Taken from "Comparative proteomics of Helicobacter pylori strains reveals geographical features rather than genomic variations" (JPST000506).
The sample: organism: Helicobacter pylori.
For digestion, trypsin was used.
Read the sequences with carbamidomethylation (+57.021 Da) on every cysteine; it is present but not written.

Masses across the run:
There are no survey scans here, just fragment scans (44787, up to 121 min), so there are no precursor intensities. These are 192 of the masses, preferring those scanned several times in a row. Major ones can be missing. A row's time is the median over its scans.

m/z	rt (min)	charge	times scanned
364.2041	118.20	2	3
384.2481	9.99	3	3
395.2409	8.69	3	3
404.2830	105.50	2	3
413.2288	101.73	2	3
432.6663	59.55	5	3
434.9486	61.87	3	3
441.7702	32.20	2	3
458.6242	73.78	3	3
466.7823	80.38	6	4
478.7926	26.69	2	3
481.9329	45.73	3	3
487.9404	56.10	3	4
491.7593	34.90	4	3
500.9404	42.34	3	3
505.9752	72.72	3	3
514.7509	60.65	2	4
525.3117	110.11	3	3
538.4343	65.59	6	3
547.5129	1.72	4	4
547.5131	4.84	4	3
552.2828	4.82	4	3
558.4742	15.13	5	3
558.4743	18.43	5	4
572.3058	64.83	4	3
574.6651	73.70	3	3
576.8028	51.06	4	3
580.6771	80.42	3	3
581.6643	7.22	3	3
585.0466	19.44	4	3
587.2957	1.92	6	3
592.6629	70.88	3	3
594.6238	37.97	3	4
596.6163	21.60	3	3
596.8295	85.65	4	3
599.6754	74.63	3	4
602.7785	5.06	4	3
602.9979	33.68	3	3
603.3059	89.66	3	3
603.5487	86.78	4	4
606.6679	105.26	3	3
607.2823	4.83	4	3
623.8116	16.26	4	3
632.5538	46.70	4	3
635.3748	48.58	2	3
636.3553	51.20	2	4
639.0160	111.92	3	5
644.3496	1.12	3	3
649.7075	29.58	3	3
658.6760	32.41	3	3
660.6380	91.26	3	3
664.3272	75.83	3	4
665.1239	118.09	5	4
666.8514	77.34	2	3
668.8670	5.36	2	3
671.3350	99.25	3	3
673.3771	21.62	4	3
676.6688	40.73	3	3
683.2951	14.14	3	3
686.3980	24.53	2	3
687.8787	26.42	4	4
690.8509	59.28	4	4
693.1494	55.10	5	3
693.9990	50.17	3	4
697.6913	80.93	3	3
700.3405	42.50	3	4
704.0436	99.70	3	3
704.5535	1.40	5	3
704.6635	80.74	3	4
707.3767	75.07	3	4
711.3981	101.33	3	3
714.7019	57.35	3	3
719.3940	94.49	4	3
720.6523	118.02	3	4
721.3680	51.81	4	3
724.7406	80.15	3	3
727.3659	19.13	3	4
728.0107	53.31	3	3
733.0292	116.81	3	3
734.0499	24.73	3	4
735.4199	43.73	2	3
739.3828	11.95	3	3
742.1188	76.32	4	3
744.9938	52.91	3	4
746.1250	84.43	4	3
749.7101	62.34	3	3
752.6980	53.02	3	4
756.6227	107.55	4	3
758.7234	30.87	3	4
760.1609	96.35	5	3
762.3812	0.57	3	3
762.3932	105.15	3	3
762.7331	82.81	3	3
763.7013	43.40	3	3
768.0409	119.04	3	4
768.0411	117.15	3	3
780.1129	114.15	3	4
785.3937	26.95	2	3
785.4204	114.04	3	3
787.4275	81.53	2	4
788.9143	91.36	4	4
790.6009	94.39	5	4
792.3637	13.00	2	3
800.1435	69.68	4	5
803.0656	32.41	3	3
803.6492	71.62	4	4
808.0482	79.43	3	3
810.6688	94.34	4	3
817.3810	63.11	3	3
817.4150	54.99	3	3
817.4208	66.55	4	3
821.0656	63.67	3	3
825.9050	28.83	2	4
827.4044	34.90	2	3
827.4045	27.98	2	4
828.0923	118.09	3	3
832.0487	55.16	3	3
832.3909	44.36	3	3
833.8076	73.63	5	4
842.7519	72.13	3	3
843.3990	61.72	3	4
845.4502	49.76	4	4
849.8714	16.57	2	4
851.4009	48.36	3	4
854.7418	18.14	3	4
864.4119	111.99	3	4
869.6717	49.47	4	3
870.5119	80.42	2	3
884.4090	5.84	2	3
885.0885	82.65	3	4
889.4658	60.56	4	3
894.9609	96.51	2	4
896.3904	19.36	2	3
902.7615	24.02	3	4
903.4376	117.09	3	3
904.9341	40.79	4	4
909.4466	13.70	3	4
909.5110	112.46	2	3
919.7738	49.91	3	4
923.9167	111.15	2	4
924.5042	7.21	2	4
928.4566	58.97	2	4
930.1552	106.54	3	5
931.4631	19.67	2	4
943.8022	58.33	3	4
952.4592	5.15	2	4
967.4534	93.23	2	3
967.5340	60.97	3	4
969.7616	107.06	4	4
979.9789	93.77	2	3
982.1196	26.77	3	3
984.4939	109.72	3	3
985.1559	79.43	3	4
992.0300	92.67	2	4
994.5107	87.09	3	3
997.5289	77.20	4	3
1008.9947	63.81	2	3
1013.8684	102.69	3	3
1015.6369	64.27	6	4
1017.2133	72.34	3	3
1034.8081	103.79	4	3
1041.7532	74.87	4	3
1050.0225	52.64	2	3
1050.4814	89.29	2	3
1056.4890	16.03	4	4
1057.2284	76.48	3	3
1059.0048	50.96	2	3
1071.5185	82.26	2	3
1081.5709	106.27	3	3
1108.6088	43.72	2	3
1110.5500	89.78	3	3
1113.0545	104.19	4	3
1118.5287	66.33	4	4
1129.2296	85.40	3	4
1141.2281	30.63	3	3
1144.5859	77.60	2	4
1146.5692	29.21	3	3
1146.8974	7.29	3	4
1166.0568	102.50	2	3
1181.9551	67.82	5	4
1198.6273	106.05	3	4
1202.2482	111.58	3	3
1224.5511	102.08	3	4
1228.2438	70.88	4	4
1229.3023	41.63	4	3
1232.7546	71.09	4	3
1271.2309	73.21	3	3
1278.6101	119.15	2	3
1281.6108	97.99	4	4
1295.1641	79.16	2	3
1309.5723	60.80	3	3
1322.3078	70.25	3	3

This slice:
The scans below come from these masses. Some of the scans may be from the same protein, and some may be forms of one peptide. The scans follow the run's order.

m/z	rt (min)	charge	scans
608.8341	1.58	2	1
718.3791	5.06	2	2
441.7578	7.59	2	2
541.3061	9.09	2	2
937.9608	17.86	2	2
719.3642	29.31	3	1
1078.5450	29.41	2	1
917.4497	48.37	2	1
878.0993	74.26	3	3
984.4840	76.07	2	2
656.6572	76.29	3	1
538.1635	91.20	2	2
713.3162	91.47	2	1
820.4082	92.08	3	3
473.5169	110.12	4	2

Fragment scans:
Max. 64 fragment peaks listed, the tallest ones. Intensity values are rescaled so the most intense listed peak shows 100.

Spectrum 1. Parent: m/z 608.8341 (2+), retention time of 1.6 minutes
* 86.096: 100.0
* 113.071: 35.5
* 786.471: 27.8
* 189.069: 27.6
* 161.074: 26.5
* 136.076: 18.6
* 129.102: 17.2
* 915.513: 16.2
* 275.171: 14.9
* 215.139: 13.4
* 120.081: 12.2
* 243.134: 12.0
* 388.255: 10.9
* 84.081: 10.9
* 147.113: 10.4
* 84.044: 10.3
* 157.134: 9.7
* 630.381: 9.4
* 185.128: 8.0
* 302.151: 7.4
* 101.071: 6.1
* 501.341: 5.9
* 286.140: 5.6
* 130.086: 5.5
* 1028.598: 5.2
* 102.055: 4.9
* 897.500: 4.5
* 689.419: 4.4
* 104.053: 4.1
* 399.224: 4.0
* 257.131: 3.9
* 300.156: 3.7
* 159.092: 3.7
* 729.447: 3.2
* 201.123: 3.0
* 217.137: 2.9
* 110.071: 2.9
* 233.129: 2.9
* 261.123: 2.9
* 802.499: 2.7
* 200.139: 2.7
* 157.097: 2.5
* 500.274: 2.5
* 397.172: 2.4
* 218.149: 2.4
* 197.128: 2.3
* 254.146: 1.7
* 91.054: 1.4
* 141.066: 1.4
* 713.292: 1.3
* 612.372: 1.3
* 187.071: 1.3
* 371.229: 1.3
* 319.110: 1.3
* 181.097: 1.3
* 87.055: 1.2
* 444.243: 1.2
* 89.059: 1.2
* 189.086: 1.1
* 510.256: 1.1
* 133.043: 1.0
Match: GMLEGVELLGAK
Match probability: 0.99
Other contenders: none
Protein: Carbamoyl phosphate synthase large chain (carB, Q9ZKT2)
Ions assigned:
mz,ion
147.113,y1
218.149,y2
275.171,y3
388.255,y4
501.341,y5
630.381,y6
729.447,y7
786.471,y8
915.513,y9
1028.598,y10
189.069,b2
302.151,b3
129.102,y1-H2O
130.086,y1-NH3
200.139,y2-H2O
201.123,y2-NH3
371.229,y4-NH3
612.372,y6-H2O
897.500,y9-H2O
161.074,a2
157.097,int GV
187.071,int EG
215.139,int LE-CO
243.134,int LE
286.140,int EGV
300.156,int LEG
399.224,int LEGV
84.044,imm E-H2O
84.081,imm K-NH3
86.096,imm L/I
102.055,imm E
104.053,imm M

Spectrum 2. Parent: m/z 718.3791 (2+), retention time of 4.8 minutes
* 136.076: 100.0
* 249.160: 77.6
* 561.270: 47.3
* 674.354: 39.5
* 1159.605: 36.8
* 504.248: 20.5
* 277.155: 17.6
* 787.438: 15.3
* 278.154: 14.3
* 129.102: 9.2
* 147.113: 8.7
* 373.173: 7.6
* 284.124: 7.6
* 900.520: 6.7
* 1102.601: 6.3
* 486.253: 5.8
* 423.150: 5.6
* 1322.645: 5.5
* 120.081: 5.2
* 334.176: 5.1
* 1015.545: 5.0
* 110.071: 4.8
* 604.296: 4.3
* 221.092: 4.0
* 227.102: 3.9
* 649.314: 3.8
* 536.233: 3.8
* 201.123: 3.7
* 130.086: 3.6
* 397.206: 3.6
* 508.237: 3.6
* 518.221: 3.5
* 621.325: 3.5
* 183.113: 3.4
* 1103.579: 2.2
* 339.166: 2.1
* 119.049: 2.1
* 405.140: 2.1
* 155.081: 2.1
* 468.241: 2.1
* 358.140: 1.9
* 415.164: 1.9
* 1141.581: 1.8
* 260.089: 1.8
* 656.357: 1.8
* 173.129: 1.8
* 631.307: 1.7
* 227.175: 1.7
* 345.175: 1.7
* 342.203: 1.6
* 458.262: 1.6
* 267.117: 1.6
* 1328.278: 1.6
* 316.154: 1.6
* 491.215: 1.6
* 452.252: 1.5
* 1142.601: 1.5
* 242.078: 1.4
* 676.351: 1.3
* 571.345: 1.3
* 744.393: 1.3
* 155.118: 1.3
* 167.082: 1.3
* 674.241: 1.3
Match: LYGSDLILGPEMK
Match probability: 0.99
Other contenders: none
Protein: Carbamoyl phosphate synthase large chain (carB, Q9ZKT2)
Ions assigned:
mz,ion
147.113,y1
278.154,y2
504.248,y4
561.270,y5
674.354,y6
787.438,y7
900.520,y8
1015.545,y9
1159.605,y11
277.155,b2
334.176,b3
536.233,b5
649.314,b6
129.102,y1-H2O
130.086,y1-NH3
1141.581,y11-H2O
518.221,b5-H2O
631.307,b6-H2O
744.393,b7-H2O
249.160,a2
508.237,a5
621.325,a6
155.081,int GP
221.092,int YG
227.102,int PE
227.175,int LI
242.078,int GSD-H2O
260.089,int GSD
284.124,int GPE
316.154,int SDL
342.203,int DLI
358.140,int PEM
373.173,int GSDL
397.206,int LGPE
415.164,int GPEM
423.150,int YGSD
136.076,imm Y
1142.601,y11-H2O M+1

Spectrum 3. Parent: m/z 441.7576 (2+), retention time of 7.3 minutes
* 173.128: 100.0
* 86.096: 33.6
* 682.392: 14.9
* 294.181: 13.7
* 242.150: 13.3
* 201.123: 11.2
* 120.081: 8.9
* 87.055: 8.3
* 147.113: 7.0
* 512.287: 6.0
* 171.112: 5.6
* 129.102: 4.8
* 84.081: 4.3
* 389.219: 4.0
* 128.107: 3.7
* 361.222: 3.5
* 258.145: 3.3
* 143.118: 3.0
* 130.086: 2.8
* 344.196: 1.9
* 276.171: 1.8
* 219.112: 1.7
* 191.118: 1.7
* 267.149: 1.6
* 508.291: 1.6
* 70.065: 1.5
Match: SLGLAFFK
Match probability: 0.99
Other contenders: none
Protein: Carbamoyl phosphate synthase large chain (carB, Q9ZKT2)
Ions assigned:
mz,ion
147.113,y1
294.181,y2
512.287,y4
682.392,y6
201.123,b2
258.145,b3
129.102,y1-H2O
130.086,y1-NH3
276.171,y2-H2O
173.128,a2
143.118,int LG-CO
171.112,int LG
191.118,int AF-CO
219.112,int AF
242.150,int GLA
389.219,int GLAF
84.081,imm K-NH3
86.096,imm L/I
120.081,imm F

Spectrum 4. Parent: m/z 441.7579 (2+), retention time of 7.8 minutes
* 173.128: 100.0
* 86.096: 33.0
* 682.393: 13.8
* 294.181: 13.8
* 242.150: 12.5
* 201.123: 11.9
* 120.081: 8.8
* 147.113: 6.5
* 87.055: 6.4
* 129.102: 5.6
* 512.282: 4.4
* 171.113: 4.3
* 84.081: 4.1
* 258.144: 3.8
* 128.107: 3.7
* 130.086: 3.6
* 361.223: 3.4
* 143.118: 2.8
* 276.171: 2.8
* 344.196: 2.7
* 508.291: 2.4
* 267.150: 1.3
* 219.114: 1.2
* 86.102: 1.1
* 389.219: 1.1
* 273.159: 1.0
Same precursor as scan 3. Recurring here: that scan's b2, b3, y1, y2, y4 and y6.
Match: SLGLAFFK
Match probability: 0.99
Other contenders: none
Protein: Carbamoyl phosphate synthase large chain (carB, Q9ZKT2)
Ions assigned:
mz,ion
147.113,y1
294.181,y2
512.282,y4
682.393,y6
201.123,b2
258.144,b3
129.102,y1-H2O
130.086,y1-NH3
276.171,y2-H2O
173.128,a2
143.118,int LG-CO
171.113,int LG
219.114,int AF
242.150,int GLA
389.219,int GLAF
84.081,imm K-NH3
86.096,imm L/I
120.081,imm F

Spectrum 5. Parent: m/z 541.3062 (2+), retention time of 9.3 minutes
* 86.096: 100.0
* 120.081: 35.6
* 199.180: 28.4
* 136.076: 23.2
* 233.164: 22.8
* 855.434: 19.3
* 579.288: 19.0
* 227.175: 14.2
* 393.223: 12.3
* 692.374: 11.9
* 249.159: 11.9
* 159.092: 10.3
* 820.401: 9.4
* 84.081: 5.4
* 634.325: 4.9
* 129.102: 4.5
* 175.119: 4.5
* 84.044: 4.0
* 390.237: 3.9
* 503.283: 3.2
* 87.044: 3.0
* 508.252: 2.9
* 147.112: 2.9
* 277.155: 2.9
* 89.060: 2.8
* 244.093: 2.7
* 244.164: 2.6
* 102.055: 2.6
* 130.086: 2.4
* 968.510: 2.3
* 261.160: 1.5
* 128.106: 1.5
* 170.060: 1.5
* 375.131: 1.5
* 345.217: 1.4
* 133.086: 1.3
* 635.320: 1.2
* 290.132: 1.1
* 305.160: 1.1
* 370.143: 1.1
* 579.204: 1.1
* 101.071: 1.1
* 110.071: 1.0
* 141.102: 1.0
Match: LLYIADAFR
Match probability: 0.99
Other contenders: none
Protein: Carbamoyl phosphate synthase large chain (carB, Q9ZKT2)
Ions assigned:
mz,ion
175.119,y1
393.223,y3
508.252,y4
579.288,y5
692.374,y6
855.434,y7
968.510,y8
227.175,b2
390.237,b3
305.160,y2-NH3
199.180,a2
249.159,int LY-CO
277.155,int LY
86.096,imm L/I
120.081,imm F
136.076,imm Y

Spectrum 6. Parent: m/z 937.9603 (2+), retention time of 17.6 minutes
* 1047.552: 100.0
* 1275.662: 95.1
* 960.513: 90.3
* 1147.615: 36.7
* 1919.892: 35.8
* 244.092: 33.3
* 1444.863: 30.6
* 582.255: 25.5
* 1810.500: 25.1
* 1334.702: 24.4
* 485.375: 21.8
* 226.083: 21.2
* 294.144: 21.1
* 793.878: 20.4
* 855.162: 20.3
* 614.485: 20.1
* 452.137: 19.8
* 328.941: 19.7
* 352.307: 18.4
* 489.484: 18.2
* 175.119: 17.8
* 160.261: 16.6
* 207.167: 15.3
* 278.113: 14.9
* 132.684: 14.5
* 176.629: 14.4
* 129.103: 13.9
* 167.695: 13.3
Match: ENENLEVSPFEVELAR
Match probability: 0.90
Other contenders: none
Protein: Carbamoyl phosphate synthase large chain (carB, Q9ZKT2)
Ions assigned:
mz,ion
175.119,y1
960.513,y8
1047.552,y9
1275.662,y11
244.092,b2
226.083,b2-H2O
582.255,b5-H2O

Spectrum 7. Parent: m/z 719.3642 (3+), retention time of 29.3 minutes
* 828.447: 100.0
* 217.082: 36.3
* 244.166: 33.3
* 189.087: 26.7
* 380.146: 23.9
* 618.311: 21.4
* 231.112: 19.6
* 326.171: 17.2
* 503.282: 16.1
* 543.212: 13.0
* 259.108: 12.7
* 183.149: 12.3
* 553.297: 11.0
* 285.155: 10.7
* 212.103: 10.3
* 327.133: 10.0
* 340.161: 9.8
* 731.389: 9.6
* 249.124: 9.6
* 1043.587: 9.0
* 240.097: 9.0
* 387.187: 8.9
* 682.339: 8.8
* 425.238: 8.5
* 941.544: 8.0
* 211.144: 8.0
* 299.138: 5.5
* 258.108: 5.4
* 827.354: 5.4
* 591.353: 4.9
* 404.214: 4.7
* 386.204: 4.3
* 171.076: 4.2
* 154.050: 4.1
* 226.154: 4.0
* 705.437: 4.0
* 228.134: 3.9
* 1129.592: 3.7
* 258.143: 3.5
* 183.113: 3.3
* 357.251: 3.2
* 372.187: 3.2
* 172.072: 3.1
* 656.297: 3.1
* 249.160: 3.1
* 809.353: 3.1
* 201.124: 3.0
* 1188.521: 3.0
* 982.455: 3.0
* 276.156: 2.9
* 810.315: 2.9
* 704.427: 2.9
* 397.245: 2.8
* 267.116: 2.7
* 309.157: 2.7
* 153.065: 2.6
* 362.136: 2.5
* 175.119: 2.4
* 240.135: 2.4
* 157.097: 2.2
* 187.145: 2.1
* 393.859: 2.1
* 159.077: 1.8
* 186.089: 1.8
Match: SEYYINGLSTSLPLDVQEK
Match probability: 0.99
Other contenders: none
Protein: tRNA uridine 5-carboxymethylaminomethyl modification enzyme MnmG (mnmG, A0A7K1NYV0)
Ions assigned:
mz,ion
276.156,y2
404.214,y3
503.282,y4
618.311,y5
731.389,y6
828.447,y7
941.544,y8
217.082,b2
380.146,b3
543.212,b4
656.297,b5
827.354,b7
258.143,y2-H2O
386.204,y3-H2O
387.187,y3-NH3
362.136,b3-H2O
809.353,b7-H2O
189.087,a2
172.072,int NG
183.113,int LS-H2O
183.149,int LP-CO
201.124,int LS
211.144,int LP
228.134,int IN
240.097,int QE-H2O
258.108,int QE
285.155,int ING
299.138,int YY-CO
326.171,int PLD
327.133,int YY
372.187,int NGLS
425.238,int PLDV
553.297,int PLDVQ
682.339,int PLDVQE

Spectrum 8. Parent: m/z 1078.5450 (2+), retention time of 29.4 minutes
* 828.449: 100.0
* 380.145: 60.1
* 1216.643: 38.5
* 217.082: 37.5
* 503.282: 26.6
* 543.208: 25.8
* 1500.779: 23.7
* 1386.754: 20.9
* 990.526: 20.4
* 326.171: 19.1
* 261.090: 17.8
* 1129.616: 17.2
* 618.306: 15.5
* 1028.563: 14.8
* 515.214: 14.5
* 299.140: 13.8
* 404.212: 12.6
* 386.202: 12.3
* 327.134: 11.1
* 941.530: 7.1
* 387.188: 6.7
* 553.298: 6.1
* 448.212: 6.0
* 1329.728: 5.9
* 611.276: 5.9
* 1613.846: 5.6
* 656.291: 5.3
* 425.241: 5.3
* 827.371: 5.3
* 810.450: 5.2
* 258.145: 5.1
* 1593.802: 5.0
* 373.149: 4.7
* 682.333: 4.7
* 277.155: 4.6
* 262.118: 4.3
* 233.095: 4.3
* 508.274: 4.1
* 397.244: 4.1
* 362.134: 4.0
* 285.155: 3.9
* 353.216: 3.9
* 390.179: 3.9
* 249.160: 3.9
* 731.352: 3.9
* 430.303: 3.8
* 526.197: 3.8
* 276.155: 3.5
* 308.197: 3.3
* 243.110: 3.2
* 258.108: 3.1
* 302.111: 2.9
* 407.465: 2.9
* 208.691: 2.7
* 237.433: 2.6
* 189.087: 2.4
The same neutral mass as scan 7, at another charge and at about the same time. The peaks in common include scan 7's b4, b5, y2, y3, y4, y5, y7 and y8.
Match: SEYYINGLSTSLPLDVQEK
Match probability: 0.99
Other contenders: none
Protein: tRNA uridine 5-carboxymethylaminomethyl modification enzyme MnmG (mnmG, A0A7K1NYV0)
Ions assigned:
mz,ion
276.155,y2
404.212,y3
503.282,y4
618.306,y5
828.449,y7
941.530,y8
1028.563,y9
1129.616,y10
1216.643,y11
1329.728,y12
1386.754,y13
1500.779,y14
217.082,b2
380.145,b3
543.208,b4
656.291,b5
258.145,y2-H2O
386.202,y3-H2O
387.188,y3-NH3
362.134,b3-H2O
189.087,a2
515.214,a4
249.160,int YI-CO
258.108,int QE
277.155,int YI
285.155,int ING
299.140,int YY-CO
326.171,int PLD
327.134,int YY
425.241,int PLDV
448.212,int YING
553.298,int PLDVQ
682.333,int PLDVQE

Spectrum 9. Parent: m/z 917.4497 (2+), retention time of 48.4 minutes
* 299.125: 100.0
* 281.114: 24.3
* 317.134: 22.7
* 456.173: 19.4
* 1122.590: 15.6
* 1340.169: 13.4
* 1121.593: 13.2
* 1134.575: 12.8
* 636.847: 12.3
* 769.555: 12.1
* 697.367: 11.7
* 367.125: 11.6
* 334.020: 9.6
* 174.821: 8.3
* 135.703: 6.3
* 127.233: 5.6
Match: SPNDLNAMNEAFNRLK
Match probability: 0.60
Other contenders: other 0.40
Protein: 5-methyltetrahydrofolate--homocysteine methyltransferase (AA977_00330, A0A1A9HAP6), if the peptide is right
Ions assigned:
mz,ion
1122.590,y9
299.125,b3
281.114,b3-H2O

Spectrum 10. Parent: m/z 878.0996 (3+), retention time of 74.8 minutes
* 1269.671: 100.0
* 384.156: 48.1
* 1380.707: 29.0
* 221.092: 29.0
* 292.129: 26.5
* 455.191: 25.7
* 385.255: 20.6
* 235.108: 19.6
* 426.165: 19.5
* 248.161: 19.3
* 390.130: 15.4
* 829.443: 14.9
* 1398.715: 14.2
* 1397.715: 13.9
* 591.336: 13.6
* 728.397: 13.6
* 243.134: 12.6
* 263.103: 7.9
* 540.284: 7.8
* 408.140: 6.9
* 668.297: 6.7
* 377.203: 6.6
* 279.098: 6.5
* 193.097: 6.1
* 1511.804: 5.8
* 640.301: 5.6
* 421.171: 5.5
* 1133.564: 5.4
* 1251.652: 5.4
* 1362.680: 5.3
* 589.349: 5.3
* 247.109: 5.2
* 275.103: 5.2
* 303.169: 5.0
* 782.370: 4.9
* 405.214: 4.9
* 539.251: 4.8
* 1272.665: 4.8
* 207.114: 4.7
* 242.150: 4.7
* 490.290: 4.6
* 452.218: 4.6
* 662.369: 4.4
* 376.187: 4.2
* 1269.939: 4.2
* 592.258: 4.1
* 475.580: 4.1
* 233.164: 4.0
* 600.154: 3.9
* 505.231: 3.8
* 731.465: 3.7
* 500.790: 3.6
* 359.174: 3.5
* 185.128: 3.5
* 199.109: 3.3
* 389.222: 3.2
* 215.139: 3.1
Match: YGYAIEYDFIQPTELTHTLETK
Match probability: 0.99
Other contenders: none
Protein: tRNA uridine 5-carboxymethylaminomethyl modification enzyme MnmG (mnmG, A0A7K1NYV0)
Ions assigned:
mz,ion
248.161,y2
377.203,y3
490.290,y4
591.336,y5
728.397,y6
829.443,y7
1269.671,y11
1397.715,y12
221.092,b2
384.156,b3
455.191,b4
1251.652,y11-H2O
1380.707,y12-NH3
193.097,a2
185.128,int AI
199.109,int PT
207.114,int YA-CO
215.139,int LT
235.108,int YA
242.150,int IQ
243.134,int IE
263.103,int DF
279.098,int YD
292.129,int GYA
376.187,int DFI
389.222,int FIQ
390.130,int EYD-H2O
405.214,int GYAI
408.140,int EYD
426.165,int YDF
539.251,int YDFI
1398.715,y12 M+1

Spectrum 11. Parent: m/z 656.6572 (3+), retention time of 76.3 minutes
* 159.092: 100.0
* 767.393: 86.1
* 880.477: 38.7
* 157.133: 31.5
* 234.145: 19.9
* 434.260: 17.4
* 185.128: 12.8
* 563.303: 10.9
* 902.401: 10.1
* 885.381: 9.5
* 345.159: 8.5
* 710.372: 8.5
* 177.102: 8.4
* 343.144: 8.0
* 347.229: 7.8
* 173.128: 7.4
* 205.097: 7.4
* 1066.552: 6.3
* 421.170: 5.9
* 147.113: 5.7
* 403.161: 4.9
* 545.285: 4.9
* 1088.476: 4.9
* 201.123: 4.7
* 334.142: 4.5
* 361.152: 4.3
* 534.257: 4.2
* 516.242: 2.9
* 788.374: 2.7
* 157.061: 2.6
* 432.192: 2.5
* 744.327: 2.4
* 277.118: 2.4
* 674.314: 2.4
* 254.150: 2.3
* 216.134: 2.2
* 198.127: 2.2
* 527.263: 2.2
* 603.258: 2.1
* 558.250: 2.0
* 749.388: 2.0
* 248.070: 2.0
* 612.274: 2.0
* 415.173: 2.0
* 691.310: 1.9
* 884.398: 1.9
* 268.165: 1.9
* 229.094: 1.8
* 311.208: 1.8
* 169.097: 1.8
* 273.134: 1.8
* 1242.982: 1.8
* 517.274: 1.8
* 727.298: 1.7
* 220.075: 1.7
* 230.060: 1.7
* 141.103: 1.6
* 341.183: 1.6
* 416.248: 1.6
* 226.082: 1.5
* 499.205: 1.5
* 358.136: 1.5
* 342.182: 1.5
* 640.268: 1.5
Match: ALCSLENNWLGFESLSK
Match probability: 0.99
Other contenders: none
Protein: Carbamoyl phosphate synthase large chain (carB, Q9ZKT2)
Ions assigned:
mz,ion
147.113,y1
234.145,y2
347.229,y3
434.260,y4
563.303,y5
710.372,y6
767.393,y7
880.477,y8
1066.552,y9
185.128,b2
345.159,b3
432.192,b4
674.314,b6
902.401,b8
1088.476,b9
216.134,y2-H2O
416.248,y4-H2O
749.388,y7-H2O
527.263,b5-H2O
884.398,b8-H2O
885.381,b8-NH3
157.133,a2
173.128,int SL-CO
177.102,int GF-CO
201.123,int SL
205.097,int GF
220.075,int CS-CO
229.094,int NN
230.060,int CS-H2O
248.070,int CS
277.118,int FE
334.142,int GFE
343.144,int LCS-H2O
358.136,int ENN
361.152,int LCS
415.173,int NNW
421.170,int GFES
159.092,imm W

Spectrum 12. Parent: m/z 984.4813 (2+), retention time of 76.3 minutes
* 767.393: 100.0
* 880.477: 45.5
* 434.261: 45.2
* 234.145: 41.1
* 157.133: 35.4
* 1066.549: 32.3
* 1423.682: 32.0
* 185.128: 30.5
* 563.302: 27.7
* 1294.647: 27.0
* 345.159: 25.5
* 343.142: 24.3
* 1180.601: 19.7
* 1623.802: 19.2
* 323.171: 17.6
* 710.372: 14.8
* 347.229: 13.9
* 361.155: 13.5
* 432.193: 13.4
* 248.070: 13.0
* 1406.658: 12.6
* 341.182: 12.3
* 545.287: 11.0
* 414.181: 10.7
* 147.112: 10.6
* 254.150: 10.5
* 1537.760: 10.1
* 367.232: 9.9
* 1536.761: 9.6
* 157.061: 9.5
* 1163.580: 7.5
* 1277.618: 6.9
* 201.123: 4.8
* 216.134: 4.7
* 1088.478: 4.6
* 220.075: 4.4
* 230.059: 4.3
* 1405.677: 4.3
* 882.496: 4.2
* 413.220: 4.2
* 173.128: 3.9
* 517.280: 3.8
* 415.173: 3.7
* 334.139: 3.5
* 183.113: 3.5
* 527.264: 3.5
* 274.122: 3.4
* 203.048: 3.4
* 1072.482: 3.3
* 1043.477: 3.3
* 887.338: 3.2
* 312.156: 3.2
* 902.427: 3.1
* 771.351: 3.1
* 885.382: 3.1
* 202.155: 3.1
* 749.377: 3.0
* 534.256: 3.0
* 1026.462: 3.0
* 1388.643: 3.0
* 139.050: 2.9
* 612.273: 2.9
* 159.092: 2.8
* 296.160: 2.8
The same neutral mass as scan 11, in a different charge state and at about the same time. The peaks in common include that scan's y2, y3, y4, y5, y6, y7, y8 and y9.
Match: ALCSLENNWLGFESLSK
Match probability: 0.99
Other contenders: none
Protein: Carbamoyl phosphate synthase large chain (carB, Q9ZKT2)
Ions assigned:
mz,ion
147.112,y1
234.145,y2
347.229,y3
434.261,y4
563.302,y5
710.372,y6
767.393,y7
880.477,y8
1066.549,y9
1180.601,y10
1294.647,y11
1423.682,y12
1536.761,y13
1623.802,y14
185.128,b2
345.159,b3
432.193,b4
1088.478,b9
216.134,y2-H2O
749.377,y7-H2O
1163.580,y10-NH3
1277.618,y11-NH3
1406.658,y12-NH3
414.181,b4-H2O
527.264,b5-H2O
885.382,b8-NH3
1388.643,b12-NH3
157.133,a2
173.128,int SL-CO
183.113,int SL-H2O
201.123,int SL
220.075,int CS-CO
230.059,int CS-H2O
248.070,int CS
274.122,int LC
334.139,int GFE
343.142,int LCS-H2O
361.155,int LCS
415.173,int NNW
159.092,imm W
1537.760,y13 M+1

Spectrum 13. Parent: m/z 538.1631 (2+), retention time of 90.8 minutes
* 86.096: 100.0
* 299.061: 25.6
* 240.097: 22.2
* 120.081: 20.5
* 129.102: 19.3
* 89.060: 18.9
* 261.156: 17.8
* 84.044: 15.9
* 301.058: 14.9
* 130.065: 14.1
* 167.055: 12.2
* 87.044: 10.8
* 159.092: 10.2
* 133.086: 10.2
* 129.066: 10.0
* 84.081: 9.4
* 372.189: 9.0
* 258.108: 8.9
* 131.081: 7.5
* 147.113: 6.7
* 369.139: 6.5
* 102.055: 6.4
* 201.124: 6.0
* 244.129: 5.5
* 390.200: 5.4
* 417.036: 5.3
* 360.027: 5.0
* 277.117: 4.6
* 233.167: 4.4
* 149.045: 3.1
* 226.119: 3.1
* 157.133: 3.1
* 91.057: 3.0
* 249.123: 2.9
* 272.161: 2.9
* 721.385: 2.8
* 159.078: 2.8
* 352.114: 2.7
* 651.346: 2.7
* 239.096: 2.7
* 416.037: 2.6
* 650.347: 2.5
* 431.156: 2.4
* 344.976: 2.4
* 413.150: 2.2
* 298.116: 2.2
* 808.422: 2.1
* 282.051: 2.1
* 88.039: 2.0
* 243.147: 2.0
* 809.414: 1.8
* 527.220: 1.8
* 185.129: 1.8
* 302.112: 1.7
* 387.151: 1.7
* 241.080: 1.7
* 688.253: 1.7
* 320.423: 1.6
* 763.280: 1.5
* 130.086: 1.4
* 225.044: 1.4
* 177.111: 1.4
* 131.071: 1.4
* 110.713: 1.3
Match: no confident match

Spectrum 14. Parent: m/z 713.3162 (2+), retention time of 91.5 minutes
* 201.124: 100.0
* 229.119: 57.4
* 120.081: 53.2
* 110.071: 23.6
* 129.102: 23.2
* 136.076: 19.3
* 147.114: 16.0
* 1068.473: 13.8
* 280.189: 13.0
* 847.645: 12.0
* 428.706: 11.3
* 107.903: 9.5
Match: DLESQIESMMDK
Match probability: 0.90
Other contenders: none
Protein: Peptidase M48 (BB468_07425, A0AB36S1Y5)
Ions assigned:
mz,ion
147.114,y1
1068.473,y9
229.119,b2
129.102,y1-H2O
201.124,a2

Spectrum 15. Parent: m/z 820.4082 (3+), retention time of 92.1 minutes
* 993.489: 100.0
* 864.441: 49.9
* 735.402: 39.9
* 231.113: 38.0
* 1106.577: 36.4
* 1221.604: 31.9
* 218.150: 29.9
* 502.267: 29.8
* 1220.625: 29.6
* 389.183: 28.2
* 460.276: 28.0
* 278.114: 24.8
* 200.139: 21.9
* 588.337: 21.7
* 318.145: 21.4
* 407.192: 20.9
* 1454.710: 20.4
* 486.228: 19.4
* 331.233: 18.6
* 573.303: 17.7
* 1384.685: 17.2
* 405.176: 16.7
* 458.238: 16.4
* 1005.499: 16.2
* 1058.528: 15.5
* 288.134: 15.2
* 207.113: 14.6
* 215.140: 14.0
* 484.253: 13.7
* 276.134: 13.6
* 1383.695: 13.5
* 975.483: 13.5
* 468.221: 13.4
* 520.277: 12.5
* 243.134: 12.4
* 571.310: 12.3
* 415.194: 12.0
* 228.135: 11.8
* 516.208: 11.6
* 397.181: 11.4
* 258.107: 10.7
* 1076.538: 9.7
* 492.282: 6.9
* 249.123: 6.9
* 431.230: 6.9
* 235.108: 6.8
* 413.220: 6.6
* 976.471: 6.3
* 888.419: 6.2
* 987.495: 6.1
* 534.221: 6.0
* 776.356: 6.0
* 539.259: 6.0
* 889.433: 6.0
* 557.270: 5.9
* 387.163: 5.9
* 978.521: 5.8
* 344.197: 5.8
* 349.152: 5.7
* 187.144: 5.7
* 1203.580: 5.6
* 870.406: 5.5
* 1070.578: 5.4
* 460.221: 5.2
Match: ASFTLAGGGSGVAYNIEEFQELAK
Match probability: 0.99
Other contenders: none
Protein: Carbamoyl phosphate synthase large chain (carB, Q9ZKT2)
Ions assigned:
mz,ion
218.150,y2
331.233,y3
460.276,y4
588.337,y5
735.402,y6
864.441,y7
993.489,y8
1106.577,y9
1220.625,y10
1454.710,y12
407.192,b4
520.277,b5
1005.499,b12
1076.538,b13
200.139,y2-H2O
571.310,y5-NH3
975.483,y8-H2O
976.471,y8-NH3
1203.580,y10-NH3
288.134,b3-H2O
389.183,b4-H2O
502.267,b5-H2O
573.303,b6-H2O
888.419,b11-H2O
987.495,b12-H2O
1058.528,b13-H2O
492.282,a5
187.144,int TL-CO
207.113,int SF-CO
215.140,int TL
228.135,int NI
231.113,int FT-H2O
235.108,int SF
243.134,int IE
249.123,int FT
258.107,int QE
276.134,int FQ
278.114,int YN
349.152,int AYN
387.163,int EFQ-H2O
405.176,int EFQ
534.221,int EEFQ
889.433,b11-H2O M+1

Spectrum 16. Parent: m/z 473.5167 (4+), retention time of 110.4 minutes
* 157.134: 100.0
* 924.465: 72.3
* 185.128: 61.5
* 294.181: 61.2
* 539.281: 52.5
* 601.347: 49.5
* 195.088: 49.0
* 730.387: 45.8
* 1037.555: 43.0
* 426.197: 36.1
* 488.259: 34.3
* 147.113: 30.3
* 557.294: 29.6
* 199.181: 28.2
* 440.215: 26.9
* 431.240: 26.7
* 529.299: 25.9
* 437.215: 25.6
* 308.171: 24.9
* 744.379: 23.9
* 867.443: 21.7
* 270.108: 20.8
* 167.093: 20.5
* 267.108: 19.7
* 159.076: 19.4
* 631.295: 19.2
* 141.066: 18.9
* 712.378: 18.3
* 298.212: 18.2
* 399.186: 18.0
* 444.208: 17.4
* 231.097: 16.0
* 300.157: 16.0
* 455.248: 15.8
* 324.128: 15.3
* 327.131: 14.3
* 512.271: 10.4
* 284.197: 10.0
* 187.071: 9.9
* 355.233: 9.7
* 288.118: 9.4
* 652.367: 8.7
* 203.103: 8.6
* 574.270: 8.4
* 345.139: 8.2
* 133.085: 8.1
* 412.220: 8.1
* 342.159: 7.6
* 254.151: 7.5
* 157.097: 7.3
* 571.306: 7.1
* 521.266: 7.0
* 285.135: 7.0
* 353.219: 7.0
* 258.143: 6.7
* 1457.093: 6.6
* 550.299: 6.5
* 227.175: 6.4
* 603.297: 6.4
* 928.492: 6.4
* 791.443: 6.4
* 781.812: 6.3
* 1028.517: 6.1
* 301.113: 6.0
Match: VGTEGLLAILGHELGHFK
Match probability: 0.99
Other contenders: none
Protein: Peptidase M48 (BB468_07425, A0AB36S1Y5)
Ions assigned:
mz,ion
147.113,y1
294.181,y2
431.240,y3
488.259,y4
601.347,y5
730.387,y6
867.443,y7
924.465,y8
1037.555,y9
157.097,b2
258.143,b3
444.208,b5
557.294,b6
712.378,y6-H2O
426.197,b5-H2O
539.281,b6-H2O
652.367,b7-H2O
529.299,a6
141.066,int GT-H2O
157.134,int LA-CO
159.076,int GT
167.093,int GH-CO
185.128,int LA
187.071,int EG
195.088,int GH
199.181,int LL-CO
203.103,int TE-CO
227.175,int LL
231.097,int TE
267.108,int HE
270.108,int GTE-H2O
284.197,int GLL
285.135,int HF
288.118,int GTE
298.212,int LLA
300.157,int EGL
308.171,int LGH
324.128,int GHE
342.159,int GHF
345.139,int GTEG
355.233,int GLLA
437.215,int LGHE

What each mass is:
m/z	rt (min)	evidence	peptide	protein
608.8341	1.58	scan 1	GMLEGVELLGAK	carB
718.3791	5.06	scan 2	LYGSDLILGPEMK	carB
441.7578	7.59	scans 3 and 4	SLGLAFFK	carB
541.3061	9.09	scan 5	LLYIADAFR	carB
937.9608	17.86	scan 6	ENENLEVSPFEVELAR	carB
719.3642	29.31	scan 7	SEYYINGLSTSLPLDVQEK	mnmG
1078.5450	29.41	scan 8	SEYYINGLSTSLPLDVQEK	mnmG
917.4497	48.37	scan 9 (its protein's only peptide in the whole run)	SPNDLNAMNEAFNRLK (uncertain)	5-methyltetrahydrofolate--homocysteine methyltransferase (A0A1A9HAP6), if the peptide is right (rests on one peptide)
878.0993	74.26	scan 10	YGYAIEYDFIQPTELTHTLETK	mnmG
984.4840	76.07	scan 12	ALCSLENNWLGFESLSK	carB
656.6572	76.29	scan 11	ALCSLENNWLGFESLSK	carB
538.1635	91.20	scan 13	unknown	-
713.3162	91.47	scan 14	DLESQIESMMDK	Peptidase M48 (A0AB36S1Y5)
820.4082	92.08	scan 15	ASFTLAGGGSGVAYNIEEFQELAK	carB
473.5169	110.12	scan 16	VGTEGLLAILGHELGHFK	Peptidase M48 (A0AB36S1Y5)

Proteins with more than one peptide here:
- Scans 1, 2, 3, 4, 5, 6, 11, 12 and 15: 7 peptides of Carbamoyl phosphate synthase large chain (carB, Q9ZKT2). These scans cover residues 106-117, 168-191, 394-410, 427-435, 497-512, 915-927 and 938-945 of its 1085 residues.
- Scans 7, 8 and 10: 2 peptides of tRNA uridine 5-carboxymethylaminomethyl modification enzyme MnmG (mnmG, A0A7K1NYV0). These scans cover residues 302-320 and 336-357 of its 621 residues.
- Scans 14 and 16: 2 peptides of Peptidase M48 (BB468_07425, A0AB36S1Y5). These scans cover residues 208-219 and 262-279 of its 407 residues.